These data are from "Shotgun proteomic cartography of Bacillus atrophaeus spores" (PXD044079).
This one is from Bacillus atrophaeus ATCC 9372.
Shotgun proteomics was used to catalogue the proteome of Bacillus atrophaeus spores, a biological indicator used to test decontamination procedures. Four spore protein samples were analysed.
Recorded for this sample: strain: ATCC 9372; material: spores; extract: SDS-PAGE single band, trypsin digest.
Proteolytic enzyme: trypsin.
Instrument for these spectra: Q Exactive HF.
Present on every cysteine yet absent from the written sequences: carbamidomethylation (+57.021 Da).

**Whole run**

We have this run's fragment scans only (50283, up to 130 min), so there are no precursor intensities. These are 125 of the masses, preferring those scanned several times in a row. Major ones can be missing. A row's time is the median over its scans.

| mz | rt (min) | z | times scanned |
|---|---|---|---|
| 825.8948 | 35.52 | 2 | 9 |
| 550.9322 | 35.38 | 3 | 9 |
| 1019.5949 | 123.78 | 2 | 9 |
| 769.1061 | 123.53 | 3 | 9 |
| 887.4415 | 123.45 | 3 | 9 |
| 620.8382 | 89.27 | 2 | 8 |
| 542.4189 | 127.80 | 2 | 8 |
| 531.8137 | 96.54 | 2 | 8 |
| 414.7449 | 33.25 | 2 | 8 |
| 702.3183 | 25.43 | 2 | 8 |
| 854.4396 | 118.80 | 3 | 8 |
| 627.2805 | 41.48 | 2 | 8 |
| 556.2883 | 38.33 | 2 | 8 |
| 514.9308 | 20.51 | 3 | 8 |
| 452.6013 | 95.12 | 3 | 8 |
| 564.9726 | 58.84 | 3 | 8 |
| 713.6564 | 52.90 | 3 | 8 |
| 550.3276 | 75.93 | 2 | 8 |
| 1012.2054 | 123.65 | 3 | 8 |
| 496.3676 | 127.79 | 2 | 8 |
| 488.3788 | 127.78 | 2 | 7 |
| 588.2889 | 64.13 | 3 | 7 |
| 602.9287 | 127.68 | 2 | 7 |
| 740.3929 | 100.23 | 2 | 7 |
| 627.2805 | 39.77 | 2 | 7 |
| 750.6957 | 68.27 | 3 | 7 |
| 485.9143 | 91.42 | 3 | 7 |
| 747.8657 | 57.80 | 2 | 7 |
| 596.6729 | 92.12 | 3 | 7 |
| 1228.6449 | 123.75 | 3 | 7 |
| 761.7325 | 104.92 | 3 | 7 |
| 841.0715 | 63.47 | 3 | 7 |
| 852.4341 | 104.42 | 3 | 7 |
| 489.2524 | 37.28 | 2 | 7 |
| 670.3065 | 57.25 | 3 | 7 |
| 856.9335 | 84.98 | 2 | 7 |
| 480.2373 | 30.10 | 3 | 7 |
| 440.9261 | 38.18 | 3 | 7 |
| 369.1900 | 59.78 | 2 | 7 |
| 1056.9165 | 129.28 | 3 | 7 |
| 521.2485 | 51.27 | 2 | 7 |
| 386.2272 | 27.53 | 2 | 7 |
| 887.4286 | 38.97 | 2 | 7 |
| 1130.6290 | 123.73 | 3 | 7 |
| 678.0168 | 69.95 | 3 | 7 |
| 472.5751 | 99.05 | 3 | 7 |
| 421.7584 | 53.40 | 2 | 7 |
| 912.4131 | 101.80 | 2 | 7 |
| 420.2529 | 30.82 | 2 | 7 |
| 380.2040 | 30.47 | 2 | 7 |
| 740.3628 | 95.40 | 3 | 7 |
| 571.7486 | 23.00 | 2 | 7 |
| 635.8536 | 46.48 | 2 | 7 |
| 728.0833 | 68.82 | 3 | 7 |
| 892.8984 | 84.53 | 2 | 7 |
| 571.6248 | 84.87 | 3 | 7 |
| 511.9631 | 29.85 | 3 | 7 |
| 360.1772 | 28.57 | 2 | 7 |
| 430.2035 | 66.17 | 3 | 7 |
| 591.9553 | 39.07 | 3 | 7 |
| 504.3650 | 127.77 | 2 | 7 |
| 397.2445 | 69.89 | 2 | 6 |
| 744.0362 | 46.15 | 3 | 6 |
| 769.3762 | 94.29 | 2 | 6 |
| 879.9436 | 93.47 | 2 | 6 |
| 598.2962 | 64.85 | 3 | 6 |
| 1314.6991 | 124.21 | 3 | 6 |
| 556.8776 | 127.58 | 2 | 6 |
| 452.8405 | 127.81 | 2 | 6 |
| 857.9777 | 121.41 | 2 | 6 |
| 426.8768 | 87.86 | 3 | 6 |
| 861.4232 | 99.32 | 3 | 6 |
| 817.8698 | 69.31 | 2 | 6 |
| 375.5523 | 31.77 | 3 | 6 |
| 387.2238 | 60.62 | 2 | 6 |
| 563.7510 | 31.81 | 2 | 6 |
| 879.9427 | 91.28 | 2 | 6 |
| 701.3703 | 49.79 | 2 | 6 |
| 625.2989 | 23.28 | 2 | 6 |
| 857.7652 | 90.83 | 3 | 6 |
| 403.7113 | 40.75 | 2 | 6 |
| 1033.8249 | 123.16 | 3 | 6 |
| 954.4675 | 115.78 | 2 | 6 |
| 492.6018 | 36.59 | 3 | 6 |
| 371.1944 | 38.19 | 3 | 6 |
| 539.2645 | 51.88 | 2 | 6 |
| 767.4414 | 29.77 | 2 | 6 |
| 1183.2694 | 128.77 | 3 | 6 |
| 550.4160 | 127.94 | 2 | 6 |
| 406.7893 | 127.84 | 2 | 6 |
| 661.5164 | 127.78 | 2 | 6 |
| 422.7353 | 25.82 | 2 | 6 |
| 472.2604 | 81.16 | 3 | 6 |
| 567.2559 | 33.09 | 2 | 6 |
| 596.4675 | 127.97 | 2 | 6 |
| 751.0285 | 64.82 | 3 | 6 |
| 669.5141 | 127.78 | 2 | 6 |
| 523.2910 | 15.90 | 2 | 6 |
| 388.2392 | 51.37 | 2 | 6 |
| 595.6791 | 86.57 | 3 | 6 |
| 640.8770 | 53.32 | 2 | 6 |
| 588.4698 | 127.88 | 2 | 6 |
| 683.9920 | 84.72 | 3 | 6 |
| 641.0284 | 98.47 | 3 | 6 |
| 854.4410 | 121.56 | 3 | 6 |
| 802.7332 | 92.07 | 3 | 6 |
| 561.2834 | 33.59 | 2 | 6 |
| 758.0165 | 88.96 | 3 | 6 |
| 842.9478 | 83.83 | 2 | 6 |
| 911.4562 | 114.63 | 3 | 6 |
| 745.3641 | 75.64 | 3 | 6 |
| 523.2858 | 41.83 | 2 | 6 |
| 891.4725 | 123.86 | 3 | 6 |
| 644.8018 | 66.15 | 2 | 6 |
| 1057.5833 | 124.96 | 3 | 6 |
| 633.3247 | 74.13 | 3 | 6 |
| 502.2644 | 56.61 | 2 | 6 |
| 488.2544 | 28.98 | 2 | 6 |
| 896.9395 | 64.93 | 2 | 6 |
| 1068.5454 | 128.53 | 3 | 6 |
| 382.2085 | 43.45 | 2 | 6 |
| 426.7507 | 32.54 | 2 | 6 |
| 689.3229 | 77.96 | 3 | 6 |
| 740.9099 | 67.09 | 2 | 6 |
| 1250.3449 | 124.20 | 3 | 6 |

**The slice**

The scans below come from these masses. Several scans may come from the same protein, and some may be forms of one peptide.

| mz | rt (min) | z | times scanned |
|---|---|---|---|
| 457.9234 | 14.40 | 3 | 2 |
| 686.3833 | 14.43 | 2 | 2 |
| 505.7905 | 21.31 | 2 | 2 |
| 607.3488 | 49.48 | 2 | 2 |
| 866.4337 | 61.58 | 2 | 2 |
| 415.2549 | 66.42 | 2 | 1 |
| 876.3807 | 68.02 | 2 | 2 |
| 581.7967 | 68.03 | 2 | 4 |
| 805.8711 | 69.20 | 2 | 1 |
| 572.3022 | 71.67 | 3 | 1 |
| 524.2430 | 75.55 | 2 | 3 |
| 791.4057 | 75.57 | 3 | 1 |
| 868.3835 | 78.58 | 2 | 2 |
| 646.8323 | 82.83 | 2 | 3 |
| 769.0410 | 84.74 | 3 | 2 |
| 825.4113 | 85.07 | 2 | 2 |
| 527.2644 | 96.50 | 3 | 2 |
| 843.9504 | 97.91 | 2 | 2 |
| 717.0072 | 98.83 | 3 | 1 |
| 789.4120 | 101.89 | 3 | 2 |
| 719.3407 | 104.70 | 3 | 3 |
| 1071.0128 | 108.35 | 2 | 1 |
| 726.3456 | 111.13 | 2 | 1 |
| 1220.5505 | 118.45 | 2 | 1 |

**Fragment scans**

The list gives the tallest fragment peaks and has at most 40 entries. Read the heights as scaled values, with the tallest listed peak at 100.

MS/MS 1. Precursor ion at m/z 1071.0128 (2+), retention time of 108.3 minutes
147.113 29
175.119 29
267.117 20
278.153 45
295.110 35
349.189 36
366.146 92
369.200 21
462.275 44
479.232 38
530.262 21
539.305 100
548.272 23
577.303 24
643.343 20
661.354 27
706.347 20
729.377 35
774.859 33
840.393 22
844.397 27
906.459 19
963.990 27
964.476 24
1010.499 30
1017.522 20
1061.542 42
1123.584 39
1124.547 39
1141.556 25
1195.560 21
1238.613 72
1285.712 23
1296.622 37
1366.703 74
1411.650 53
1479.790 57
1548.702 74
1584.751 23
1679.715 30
Matches:
1) YMALLHDTASMTVEDLAMK with an M+1 precursor (0.99)
Peak identities:
147.113  y1
267.117  a2
278.153  y2
295.110  b2
349.189  y3
366.146  b3
462.275  y4
479.232  b4
577.303  y5
706.347  y6
729.377  b6
774.859  y14^2
844.397  b7
906.459  y8
1124.547  y10
1195.560  y11
1296.622  y12
1411.650  y13
1548.702  y14

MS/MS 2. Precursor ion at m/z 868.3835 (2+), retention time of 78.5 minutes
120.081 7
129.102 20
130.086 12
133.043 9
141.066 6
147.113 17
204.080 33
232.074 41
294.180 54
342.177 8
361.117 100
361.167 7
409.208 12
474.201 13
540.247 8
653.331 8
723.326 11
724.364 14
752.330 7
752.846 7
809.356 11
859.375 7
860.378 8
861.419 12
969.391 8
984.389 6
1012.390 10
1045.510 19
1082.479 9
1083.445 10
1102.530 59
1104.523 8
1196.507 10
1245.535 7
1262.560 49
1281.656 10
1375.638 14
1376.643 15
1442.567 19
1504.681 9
Matches:
1) CAELCGPSHALMDFK (0.99)
Peak identities:
120.081  imm. F
129.102  y1-18
130.086  y1-17
133.043  a1
147.113  y1
204.080  a2
232.074  b2
294.180  y2
361.117  b3
409.208  y3
474.201  b4
540.247  y4
653.331  y5
724.364  y6
752.846  y13^2
859.375  precursor-18^2
861.419  y7
1012.390  b9
1045.510  y9
1083.445  b10
1102.530  y10
1196.507  b11
1245.535  y11-17
1262.560  y11
1375.638  y12
1376.643  y12 isotope
1442.567  b13
1504.681  y13

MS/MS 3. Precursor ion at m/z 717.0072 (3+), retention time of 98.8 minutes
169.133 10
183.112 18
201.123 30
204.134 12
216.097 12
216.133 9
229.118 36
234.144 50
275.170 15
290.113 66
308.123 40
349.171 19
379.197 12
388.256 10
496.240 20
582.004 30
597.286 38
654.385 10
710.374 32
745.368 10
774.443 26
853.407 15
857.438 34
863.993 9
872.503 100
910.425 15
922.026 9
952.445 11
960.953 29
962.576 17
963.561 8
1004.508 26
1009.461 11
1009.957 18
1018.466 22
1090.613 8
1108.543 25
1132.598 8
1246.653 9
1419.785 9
Matches:
1) IDTNTDNENKFFLTFDSK (0.99)
Peak identities:
201.123  a2
216.097  internal TN
216.133  y2-18
229.118  b2
234.144  y2
349.171  y3
496.240  y4
597.286  y5
710.374  y6
745.368  y12^2
853.407  y14^2
857.438  y7
910.425  y15^2
952.445  y16-17^2
960.953  y16^2
1004.508  y8
1009.461  y17-18^2
1009.957  y17-17^2
1018.466  y17^2
1132.598  y9
1246.653  y10
Likely also present: GSYVPVKETVQGFKEILAGK, charge 3, m/z 717.40; its peaks: y2 204.134, y3 275.170, b3 308.123, y4 388.256, y13 1419.785

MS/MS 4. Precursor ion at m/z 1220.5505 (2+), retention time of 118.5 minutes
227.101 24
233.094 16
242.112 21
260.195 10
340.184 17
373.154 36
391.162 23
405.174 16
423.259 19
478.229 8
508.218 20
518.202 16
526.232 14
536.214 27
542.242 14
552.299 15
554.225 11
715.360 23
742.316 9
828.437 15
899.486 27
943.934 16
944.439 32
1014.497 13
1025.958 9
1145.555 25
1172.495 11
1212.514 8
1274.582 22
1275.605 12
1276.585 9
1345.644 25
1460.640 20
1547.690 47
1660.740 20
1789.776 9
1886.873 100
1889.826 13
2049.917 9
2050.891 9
Matches:
1) MTGTYPELSDAEMDALYEYLK (0.99)
Peak identities:
227.101  internal PE
233.094  b2
260.195  y2
340.184  internal PEL
373.154  b4-18
391.162  b4
423.259  y3
526.232  a5
536.214  b5-18
542.242  internal PELSD
552.299  y4
554.225  b5
715.360  y5
828.437  y6
899.486  y7
943.934  y16^2
944.439  y16^2 isotope
1014.497  y8
1145.555  y9
1274.582  y10
1345.644  y11
1460.640  y12
1547.690  y13
1660.740  y14
1789.776  y15
1886.873  y16
2049.917  y17

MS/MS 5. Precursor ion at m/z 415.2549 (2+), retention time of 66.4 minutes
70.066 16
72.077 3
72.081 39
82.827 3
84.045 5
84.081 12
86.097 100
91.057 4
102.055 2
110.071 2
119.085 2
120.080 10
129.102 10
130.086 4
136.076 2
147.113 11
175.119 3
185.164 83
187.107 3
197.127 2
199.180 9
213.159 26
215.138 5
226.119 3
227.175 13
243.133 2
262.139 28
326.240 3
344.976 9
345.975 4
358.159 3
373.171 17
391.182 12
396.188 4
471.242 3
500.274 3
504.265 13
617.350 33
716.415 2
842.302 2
Matches:
1) LVLLEDK (0.99)
Peak identities:
72.081  imm. V
84.045  imm. E-18
84.081  imm. K-17
86.097  imm. L/I
102.055  imm. E
129.102  y1-18
130.086  y1-17
147.113  y1
185.164  a2
199.180  internal LL-28
213.159  b2
215.138  internal LE-28
227.175  internal LL
243.133  internal LE
262.139  y2
326.240  b3
358.159  internal LED
373.171  y3-18
391.182  y3
471.242  internal LLED
504.265  y4
617.350  y5
716.415  y6

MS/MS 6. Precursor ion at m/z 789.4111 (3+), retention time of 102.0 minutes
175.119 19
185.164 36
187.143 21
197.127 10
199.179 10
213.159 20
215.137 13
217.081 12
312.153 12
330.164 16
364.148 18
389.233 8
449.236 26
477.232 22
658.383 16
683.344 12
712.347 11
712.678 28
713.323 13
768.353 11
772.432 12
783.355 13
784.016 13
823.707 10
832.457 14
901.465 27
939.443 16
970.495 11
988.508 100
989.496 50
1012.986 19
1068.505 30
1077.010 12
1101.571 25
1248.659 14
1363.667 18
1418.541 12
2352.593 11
Matches: unassigned

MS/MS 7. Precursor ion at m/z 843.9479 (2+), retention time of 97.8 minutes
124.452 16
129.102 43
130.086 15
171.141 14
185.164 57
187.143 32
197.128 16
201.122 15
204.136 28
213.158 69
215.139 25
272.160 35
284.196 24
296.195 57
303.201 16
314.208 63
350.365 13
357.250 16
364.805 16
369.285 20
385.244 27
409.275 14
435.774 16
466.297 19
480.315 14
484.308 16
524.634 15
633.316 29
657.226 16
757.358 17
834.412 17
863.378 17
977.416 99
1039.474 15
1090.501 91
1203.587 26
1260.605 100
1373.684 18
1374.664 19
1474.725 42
Matches:
1) IVTLGLINDDENSVGK (0.99)
Peak identities:
129.102  y1-18
130.086  y1-17
185.164  a2
187.143  internal TL-28
197.128  internal TL-18
201.122  internal VT
204.136  y2
213.158  b2
215.139  internal TL
272.160  internal TLG
284.196  internal LGL
296.195  b3-18
303.201  y3
314.208  b3
385.244  internal TLGL
409.275  b4-18
466.297  b5-18
484.308  b5
633.316  y6
863.378  y8
977.416  y9
1090.501  y10
1203.587  y11
1260.605  y12
1373.684  y13
1474.725  y14

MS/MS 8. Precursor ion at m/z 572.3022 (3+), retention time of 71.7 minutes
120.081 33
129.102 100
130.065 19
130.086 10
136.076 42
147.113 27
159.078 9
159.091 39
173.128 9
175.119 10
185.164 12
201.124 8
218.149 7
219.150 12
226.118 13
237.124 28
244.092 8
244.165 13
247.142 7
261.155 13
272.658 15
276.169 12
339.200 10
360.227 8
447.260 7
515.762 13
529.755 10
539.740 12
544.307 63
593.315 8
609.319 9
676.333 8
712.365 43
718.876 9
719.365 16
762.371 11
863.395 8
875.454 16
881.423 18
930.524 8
Matches:
1) ASDVKHSFWIPSVGGK (0.90)
Peak identities:
120.081  imm. F
129.102  y1-18
130.086  y1-17
147.113  y1
159.078  b2
159.091  imm. W
261.155  y3
272.658  y6^2
360.227  y4
447.260  y5
529.755  b9^2
544.307  y6
718.876  b13-18^2
719.365  b13-17^2

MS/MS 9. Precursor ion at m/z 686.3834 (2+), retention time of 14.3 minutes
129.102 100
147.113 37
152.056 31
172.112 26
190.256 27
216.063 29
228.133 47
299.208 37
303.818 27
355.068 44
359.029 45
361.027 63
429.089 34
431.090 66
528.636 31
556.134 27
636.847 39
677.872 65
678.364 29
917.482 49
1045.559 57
Matches:
1) VAGVKDANKENVK (0.90)
Peak identities:
129.102  y1-18
147.113  y1
228.133  b3
636.847  y12^2
677.872  precursor-17^2
1045.559  y9

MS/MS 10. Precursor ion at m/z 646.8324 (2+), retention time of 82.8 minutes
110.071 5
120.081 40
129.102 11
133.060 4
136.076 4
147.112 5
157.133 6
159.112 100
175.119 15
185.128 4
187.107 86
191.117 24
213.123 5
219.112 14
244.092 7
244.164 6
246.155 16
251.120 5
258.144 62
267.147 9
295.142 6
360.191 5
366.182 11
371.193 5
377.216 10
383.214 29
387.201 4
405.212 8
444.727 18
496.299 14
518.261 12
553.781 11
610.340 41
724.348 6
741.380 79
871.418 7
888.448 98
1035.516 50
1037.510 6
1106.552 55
Matches:
1) SVAFFMNIHAR (0.99)
Peak identities:
110.071  imm. H
120.081  imm. F
159.112  a2
175.119  y1
187.107  b2
191.117  internal AF-28
219.112  internal AF
246.155  y2
258.144  b3
267.147  internal FF-28
295.142  internal FF
366.182  internal AFF
371.193  y6^2
377.216  a4
383.214  y3
387.201  b4-18
405.212  b4
444.727  y7^2
496.299  y4
518.261  y8^2
553.781  y9^2
610.340  y5
724.348  y6-17
741.380  y6
871.418  y7-17
888.448  y7
1035.516  y8
1106.552  y9

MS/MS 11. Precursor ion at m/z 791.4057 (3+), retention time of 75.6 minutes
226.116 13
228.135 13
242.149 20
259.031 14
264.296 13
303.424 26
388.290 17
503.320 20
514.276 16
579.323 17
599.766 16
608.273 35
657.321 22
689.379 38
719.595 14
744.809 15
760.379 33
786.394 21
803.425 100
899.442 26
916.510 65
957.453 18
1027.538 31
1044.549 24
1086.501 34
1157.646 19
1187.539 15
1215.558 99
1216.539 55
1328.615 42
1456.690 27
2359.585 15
Matches:
1) LNTDRELDEELQINGEDKLK (0.99)
Peak identities:
228.135  b2
242.149  internal LQ
388.290  y3
503.320  y4
514.276  y9-17^2
579.323  y10^2
599.766  b10-17^2
608.273  b10^2
689.379  y6
786.394  y7-17
803.425  y7
916.510  y8
957.453  b8
1027.538  y9-17
1044.549  y9
1086.501  b9
1157.646  y10
1215.558  b10
1328.615  b11
1456.690  b12

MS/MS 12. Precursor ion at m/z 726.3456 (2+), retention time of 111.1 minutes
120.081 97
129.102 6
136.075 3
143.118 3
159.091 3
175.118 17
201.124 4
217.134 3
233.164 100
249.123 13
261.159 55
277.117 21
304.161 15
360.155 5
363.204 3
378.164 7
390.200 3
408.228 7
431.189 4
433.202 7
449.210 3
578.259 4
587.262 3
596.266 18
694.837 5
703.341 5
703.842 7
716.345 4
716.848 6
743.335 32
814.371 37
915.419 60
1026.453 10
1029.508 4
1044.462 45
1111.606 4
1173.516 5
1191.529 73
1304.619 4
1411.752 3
Matches:
1) FLFETAFYEER (0.99)
Peak identities:
120.081  imm. F
136.075  imm. Y
175.118  y1
233.164  a2
249.123  internal FE-28
261.159  b2
277.117  internal FE
304.161  y2
360.155  internal FET-18
378.164  internal FET
390.200  internal LFE
408.228  b3
433.202  y3
449.210  y7-18^2
578.259  y4-18
587.262  y9-18^2
596.266  y4
743.335  y5
814.371  y6
915.419  y7
1026.453  y8-18
1044.462  y8
1173.516  y9-18
1191.529  y9
1304.619  y10

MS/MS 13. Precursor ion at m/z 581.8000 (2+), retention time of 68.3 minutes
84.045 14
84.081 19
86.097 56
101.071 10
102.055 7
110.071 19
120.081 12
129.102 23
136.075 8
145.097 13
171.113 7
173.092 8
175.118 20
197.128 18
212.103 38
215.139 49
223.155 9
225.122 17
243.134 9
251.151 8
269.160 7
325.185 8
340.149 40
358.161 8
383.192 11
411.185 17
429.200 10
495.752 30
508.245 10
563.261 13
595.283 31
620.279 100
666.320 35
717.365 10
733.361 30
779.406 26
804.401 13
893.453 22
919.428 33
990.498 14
Matches:
1) TAPNLASFGER (0.90)
Peak identities:
84.045  imm. E-18
86.097  imm. L/I
102.055  imm. E
120.081  imm. F
145.097  a2
173.092  b2
175.118  y1
325.185  internal PNL
495.752  y9^2
508.245  y4
595.283  y5
666.320  y6
779.406  y7
893.453  y8
990.498  y9

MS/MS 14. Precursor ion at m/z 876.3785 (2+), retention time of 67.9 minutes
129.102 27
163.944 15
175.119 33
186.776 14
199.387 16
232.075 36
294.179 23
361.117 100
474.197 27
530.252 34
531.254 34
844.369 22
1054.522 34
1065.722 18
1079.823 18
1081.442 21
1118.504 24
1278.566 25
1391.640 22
Compared with scan 2, the neutral mass is about 15.99 Da heavier. Recurring here: that scan's b2, b3, b4 and y2. Moved by the same mass: scan 2's y11 to 1278.566, y12 to 1391.640.
Matches:
1) CAELCGPSHALM[Oxidation]DFK (0.90)
Peak identities:
129.102  y1-18
232.075  b2
294.179  y2
361.117  b3
474.197  b4
531.254  y9^2
1054.522  y10-64
1278.566  y11
1391.640  y12

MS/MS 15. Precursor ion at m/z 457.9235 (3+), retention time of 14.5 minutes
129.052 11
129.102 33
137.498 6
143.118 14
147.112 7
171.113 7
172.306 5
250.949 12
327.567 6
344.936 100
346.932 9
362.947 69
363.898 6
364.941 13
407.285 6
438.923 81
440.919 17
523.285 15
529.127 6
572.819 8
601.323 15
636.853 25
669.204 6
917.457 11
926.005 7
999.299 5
Matches:
1) VAGVKDANKENVK (0.99)
Peak identities:
129.102  y1-18
143.118  a2
147.112  y1
171.113  b2
523.285  y9^2
572.819  y10^2
601.323  y11^2
636.853  y12^2
917.457  y8

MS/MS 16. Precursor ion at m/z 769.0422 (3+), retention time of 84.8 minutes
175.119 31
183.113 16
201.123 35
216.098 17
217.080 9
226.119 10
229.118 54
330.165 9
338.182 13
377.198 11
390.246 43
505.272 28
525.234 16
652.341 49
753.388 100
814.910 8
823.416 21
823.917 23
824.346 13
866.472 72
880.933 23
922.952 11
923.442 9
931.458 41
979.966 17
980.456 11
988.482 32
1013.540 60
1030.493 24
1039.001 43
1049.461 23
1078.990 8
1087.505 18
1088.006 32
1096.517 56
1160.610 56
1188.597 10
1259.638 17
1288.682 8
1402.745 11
Relative to scan 3, this peptide measures about 156.11 Da heavier. Recurring here: that scan's b2. Moved by the same mass: that scan's y2 to 390.246 (y3 here), y3 to 505.272 (y4 here), y4 to 652.341 (y5 here), y5 to 753.388 (y6 here), y6 to 866.472 (y7 here).
Matches:
1) IDTNTDNENKFFLTFDSKR (0.99)
Peak identities:
175.119  y1
201.123  a2
216.098  internal TN
217.080  internal DT
229.118  b2
330.165  b3
377.198  y6^2
390.246  y3
505.272  y4
652.341  y5
753.388  y6
814.910  y13-17^2
823.416  y13^2
823.917  y13^2 isotope
866.472  y7
880.933  y14^2
922.952  y15-17^2
931.458  y15^2
979.966  y16-17^2
988.482  y16^2
1013.540  y8
1030.493  y17-17^2
1039.001  y17^2
1087.505  y18-18^2
1088.006  y18-17^2
1096.517  y18^2
1160.610  y9
1402.745  y11

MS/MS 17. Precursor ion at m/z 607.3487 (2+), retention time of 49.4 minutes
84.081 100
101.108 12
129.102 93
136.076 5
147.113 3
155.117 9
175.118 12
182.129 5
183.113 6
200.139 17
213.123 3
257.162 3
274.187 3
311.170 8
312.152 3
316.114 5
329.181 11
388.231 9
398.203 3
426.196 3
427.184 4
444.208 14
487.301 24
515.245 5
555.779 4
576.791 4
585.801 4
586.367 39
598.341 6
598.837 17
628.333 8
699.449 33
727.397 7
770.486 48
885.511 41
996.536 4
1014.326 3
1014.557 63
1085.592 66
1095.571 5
Matches:
1) KAEDALVVNVR (0.99)
Peak identities:
84.081  imm. K-17
101.108  a1
175.118  y1
182.129  b2-18
183.113  b2-17
200.139  b2
257.162  y2-17
274.187  y2
311.170  b3-18
312.152  b3-17
316.114  internal AED
329.181  b3
388.231  y3
426.196  b4-18
427.184  b4-17
444.208  b4
487.301  y4
515.245  b5
586.367  y5
598.341  precursor-18^2
598.837  precursor-17^2
628.333  b6
699.449  y6
727.397  b7
770.486  y7
885.511  y8
996.536  y9-18
1014.557  y9
1085.592  y10

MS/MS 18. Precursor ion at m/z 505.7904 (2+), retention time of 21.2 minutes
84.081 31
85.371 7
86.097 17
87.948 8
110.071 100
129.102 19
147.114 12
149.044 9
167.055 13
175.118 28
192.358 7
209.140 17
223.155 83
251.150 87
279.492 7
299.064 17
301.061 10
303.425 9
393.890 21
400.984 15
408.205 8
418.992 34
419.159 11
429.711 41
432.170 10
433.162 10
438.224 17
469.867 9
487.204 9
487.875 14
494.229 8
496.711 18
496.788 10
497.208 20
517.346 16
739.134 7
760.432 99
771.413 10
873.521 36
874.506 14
Matches:
1) HLGADLTKR (0.99)
Peak identities:
84.081  imm. K-17
86.097  imm. L/I
110.071  imm. H
175.118  y1
223.155  a2
251.150  b2
494.229  b5
496.788  precursor-18^2
517.346  y4
760.432  y7
873.521  y8

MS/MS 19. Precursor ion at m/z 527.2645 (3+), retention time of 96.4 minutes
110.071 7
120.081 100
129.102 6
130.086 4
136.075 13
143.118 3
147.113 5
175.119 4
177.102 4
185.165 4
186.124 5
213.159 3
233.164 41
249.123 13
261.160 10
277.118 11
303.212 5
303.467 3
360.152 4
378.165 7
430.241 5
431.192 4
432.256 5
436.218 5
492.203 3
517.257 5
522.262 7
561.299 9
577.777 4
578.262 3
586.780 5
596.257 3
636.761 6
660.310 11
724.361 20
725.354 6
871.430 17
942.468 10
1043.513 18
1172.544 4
Relative to scan 12, the neutral mass is about 128.10 Da heavier. Shared peaks include that scan's b2. Shifted by that mass: scan 12's y1 to 303.212 (y2 here), y2 to 432.256 (y3 here), y3 to 561.299 (y4 here), y4 to 724.361 (y5 here), y5 to 871.430 (y6 here).
Matches:
1) FLFETAFYEERK (0.99)
Peak identities:
120.081  imm. F
129.102  y1-18
130.086  y1-17
136.075  imm. Y
147.113  y1
233.164  a2
249.123  internal FE-28
261.160  b2
277.118  internal FE
303.212  y2
360.152  internal FET-18
378.165  internal FET
432.256  y3
436.218  y6^2
522.262  y8^2
561.299  y4
577.777  y9-18^2
578.262  y9-17^2
586.780  y9^2
660.310  y10^2
724.361  y5
871.430  y6
942.468  y7
1043.513  y8
1172.544  y9

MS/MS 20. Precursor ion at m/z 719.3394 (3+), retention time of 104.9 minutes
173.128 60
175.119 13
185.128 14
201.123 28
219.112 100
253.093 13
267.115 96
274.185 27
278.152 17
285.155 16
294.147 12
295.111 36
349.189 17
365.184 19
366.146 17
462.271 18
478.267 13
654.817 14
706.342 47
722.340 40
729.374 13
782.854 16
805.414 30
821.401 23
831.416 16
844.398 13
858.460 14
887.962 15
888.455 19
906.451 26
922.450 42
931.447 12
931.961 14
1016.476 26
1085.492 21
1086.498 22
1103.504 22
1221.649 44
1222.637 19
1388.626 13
Matches:
1) YMALLHDTASMTVEDLAM[Oxidation]K (0.80)
2) YMALLHDTASM[Oxidation]TVEDLAMK (0.15)
The peaks do not settle the modification site.
Peak identities (best match):
173.128  internal TV-28
185.128  internal AL
201.123  internal TV
253.093  internal HD
267.115  a2
294.147  y2
295.111  b2
365.184  y3
366.146  b3
478.267  y4
722.340  y6
729.374  b6
782.854  y14^2
821.401  y7
844.398  b7
922.450  y8
931.447  y17^2
1016.476  b9
1085.492  b10-18
1086.498  b10-18 isotope
1103.504  b10

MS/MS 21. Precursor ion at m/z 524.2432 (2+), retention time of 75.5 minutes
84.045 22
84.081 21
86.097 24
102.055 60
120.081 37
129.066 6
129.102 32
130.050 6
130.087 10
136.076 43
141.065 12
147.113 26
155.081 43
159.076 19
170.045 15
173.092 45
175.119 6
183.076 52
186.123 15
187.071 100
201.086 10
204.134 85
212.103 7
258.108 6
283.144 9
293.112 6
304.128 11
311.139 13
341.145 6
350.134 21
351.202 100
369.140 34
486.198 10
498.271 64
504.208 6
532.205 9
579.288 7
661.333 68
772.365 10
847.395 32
Matches:
1) EAGEYFFGK (0.99)
Peak identities:
84.045  imm. E-18
84.081  imm. K-17
102.055  a1
120.081  imm. F
129.066  internal AG
129.102  y1-18
130.087  y1-17
136.076  imm. Y
147.113  y1
159.076  internal GE-28
173.092  a2
183.076  b2-18
186.123  y2-18
187.071  internal GE
201.086  b2
204.134  y2
258.108  b3
283.144  internal YF-28
293.112  internal EY
311.139  internal YF
350.134  internal GEY
351.202  y3
369.140  b4-18
498.271  y4
532.205  b5-18
661.333  y5
772.365  y6-18
847.395  y7

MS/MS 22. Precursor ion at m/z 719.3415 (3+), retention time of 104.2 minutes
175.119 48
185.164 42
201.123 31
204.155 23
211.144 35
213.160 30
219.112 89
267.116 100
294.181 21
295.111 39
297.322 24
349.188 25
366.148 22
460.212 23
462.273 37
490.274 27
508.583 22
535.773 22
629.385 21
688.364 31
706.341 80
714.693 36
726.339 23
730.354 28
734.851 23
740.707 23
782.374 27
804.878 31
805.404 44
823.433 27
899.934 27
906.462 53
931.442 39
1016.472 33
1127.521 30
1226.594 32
Matches:
1) YMALLHDTASM[Oxidation]TVEDLAMK (0.90)
Peak identities:
267.116  a2
295.111  b2
349.188  y3
366.148  b3
462.273  y4
706.341  y6
805.404  y7
906.462  y8
931.442  y17^2
1016.472  b9

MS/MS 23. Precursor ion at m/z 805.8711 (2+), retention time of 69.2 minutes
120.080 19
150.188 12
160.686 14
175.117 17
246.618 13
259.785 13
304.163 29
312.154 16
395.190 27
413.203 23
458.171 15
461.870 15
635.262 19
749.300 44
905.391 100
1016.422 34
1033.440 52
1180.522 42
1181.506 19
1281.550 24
Matches:
1) ESLTFQGVNSEDER (0.99)
Peak identities:
120.080  imm. F
175.117  y1
304.163  y2
312.154  b3-18
413.203  b4-18
635.262  y5
749.300  y6
905.391  y8
1016.422  y9-17
1033.440  y9
1180.522  y10
1281.550  y11

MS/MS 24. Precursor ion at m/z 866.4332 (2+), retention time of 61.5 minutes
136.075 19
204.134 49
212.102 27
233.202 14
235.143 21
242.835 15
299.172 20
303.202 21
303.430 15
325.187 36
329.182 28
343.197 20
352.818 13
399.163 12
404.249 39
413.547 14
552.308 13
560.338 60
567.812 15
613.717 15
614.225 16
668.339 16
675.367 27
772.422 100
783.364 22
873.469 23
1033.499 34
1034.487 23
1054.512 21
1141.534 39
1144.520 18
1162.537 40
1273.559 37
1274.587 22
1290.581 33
Matches:
1) SHNYAIHYAESVKGR (0.35)
2) other (0.65)
Peak identities:
136.075  imm. Y
675.367  y6
1273.559  b11

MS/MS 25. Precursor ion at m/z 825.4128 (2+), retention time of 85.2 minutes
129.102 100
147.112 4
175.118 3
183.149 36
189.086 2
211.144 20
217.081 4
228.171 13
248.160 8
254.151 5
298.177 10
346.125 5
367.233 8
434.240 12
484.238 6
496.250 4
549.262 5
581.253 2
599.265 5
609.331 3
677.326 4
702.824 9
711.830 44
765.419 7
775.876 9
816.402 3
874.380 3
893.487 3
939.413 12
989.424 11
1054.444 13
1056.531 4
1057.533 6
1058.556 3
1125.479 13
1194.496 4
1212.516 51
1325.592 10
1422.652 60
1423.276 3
Matches:
1) VKPLSADDFQDWTK (0.99)
Peak identities:
129.102  y1-18
147.112  y1
211.144  b2-17
228.171  b2
248.160  y2
298.177  internal PLS
434.240  y3
484.238  internal PLSAD
549.262  y4
599.265  internal PLSADD
677.326  y5
702.824  y12-18^2
711.830  y12^2
775.876  y13^2
816.402  precursor-18^2
939.413  y7
1054.444  y8
1125.479  y9
1194.496  y10-18
1212.516  y10
1325.592  y11
1422.652  y12
Likely also present: SEEVM[Oxidation]YQGVLSYAR, charge 2, m/z 824.39; its peaks: y1 175.118, b2 217.081, b3 346.125, y4 496.250, y5 609.331, y7 765.419, y8 893.487

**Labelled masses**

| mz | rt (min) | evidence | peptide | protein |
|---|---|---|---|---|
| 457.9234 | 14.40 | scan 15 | VAGVKDANKENVK | Cytochrome c oxidase subunit 2 (A0ABM5LVZ4) |
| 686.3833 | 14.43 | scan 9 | VAGVKDANKENVK | Cytochrome c oxidase subunit 2 (A0ABM5LVZ4) |
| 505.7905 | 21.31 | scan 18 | HLGADLTKR | Oligoendopeptidase F (A0ABN3ZHZ2) |
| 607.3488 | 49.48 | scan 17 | KAEDALVVNVR | Cytochrome c oxidase subunit 2 (A0ABM5LVZ4) |
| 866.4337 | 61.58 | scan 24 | SHNYAIHYAESVKGR (only a guess) | - |
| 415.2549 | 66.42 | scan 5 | LVLLEDK | Oligoendopeptidase F (A0ABN3ZHZ2) |
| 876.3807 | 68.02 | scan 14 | CAELCGPSHALM[Oxidation]DFK | Cytochrome c oxidase subunit 2 (A0ABM5LVZ4) |
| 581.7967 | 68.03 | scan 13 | TAPNLASFGER | Cytochrome c oxidase subunit 2 (A0ABM5LVZ4) |
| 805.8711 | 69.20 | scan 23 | ESLTFQGVNSEDER | Uncharacterized protein (A0ABM5LWN2) |
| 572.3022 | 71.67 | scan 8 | ASDVKHSFWIPSVGGK | Cytochrome c oxidase subunit 2 (A0ABM5LVZ4) |
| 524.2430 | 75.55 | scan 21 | EAGEYFFGK | Cytochrome c oxidase subunit 2 (A0ABM5LVZ4) |
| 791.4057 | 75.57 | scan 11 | LNTDRELDEELQINGEDKLK | Uncharacterized protein (A0ABM5LWN2) |
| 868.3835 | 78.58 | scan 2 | CAELCGPSHALMDFK | Cytochrome c oxidase subunit 2 (A0ABM5LVZ4) |
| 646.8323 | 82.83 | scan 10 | SVAFFMNIHAR | Oligoendopeptidase F (A0ABN3ZHZ2) |
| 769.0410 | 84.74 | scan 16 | IDTNTDNENKFFLTFDSKR | Cytochrome c oxidase subunit 2 (A0ABM5LVZ4) |
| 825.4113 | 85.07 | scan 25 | VKPLSADDFQDWTK | Cytochrome c oxidase subunit 2 (A0ABM5LVZ4) |
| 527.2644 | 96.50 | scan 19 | FLFETAFYEERK | Oligoendopeptidase F (A0ABN3ZHZ2) |
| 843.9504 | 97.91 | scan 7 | IVTLGLINDDENSVGK | Uncharacterized protein (A0ABM5LWN2) |
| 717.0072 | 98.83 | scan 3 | IDTNTDNENKFFLTFDSK | Cytochrome c oxidase subunit 2 (A0ABM5LVZ4) |
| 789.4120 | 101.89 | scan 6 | unknown | - |
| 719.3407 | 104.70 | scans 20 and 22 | YMALLHDTASM[Oxidation]TVEDLAMK | Oligoendopeptidase F (A0ABN3ZHZ2) |
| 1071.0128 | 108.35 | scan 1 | YMALLHDTASMTVEDLAMK with an M+1 precursor | Oligoendopeptidase F (A0ABN3ZHZ2) |
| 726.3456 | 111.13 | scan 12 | FLFETAFYEER | Oligoendopeptidase F (A0ABN3ZHZ2) |
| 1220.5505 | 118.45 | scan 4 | MTGTYPELSDAEMDALYEYLK | Cytochrome c oxidase subunit 2 (A0ABM5LVZ4) |

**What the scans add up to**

- Scans 1, 5, 10, 12, 18, 19, 20 and 22: 6 peptides of Oligoendopeptidase F (BATR1942_14395, A0ABN3ZHZ2). These scans cover residues 436-442, 446-468 and 544-571 of its 594 residues.
- Scans 2, 3, 4, 8, 9, 13, 14, 15, 16, 17, 21 and 25: 10 peptides of Cytochrome c oxidase subunit 2 (BATR1942_05220, A0ABM5LVZ4). These scans cover residues 126-136, 171-205, 208-245, 289-299, 302-314 and 329-349 of its 356 residues.
- Scans 7, 11 and 23: 3 peptides of Uncharacterized protein (BATR1942_06510, A0ABM5LWN2). These scans cover residues 20-33 and 115-150 of its 206 residues.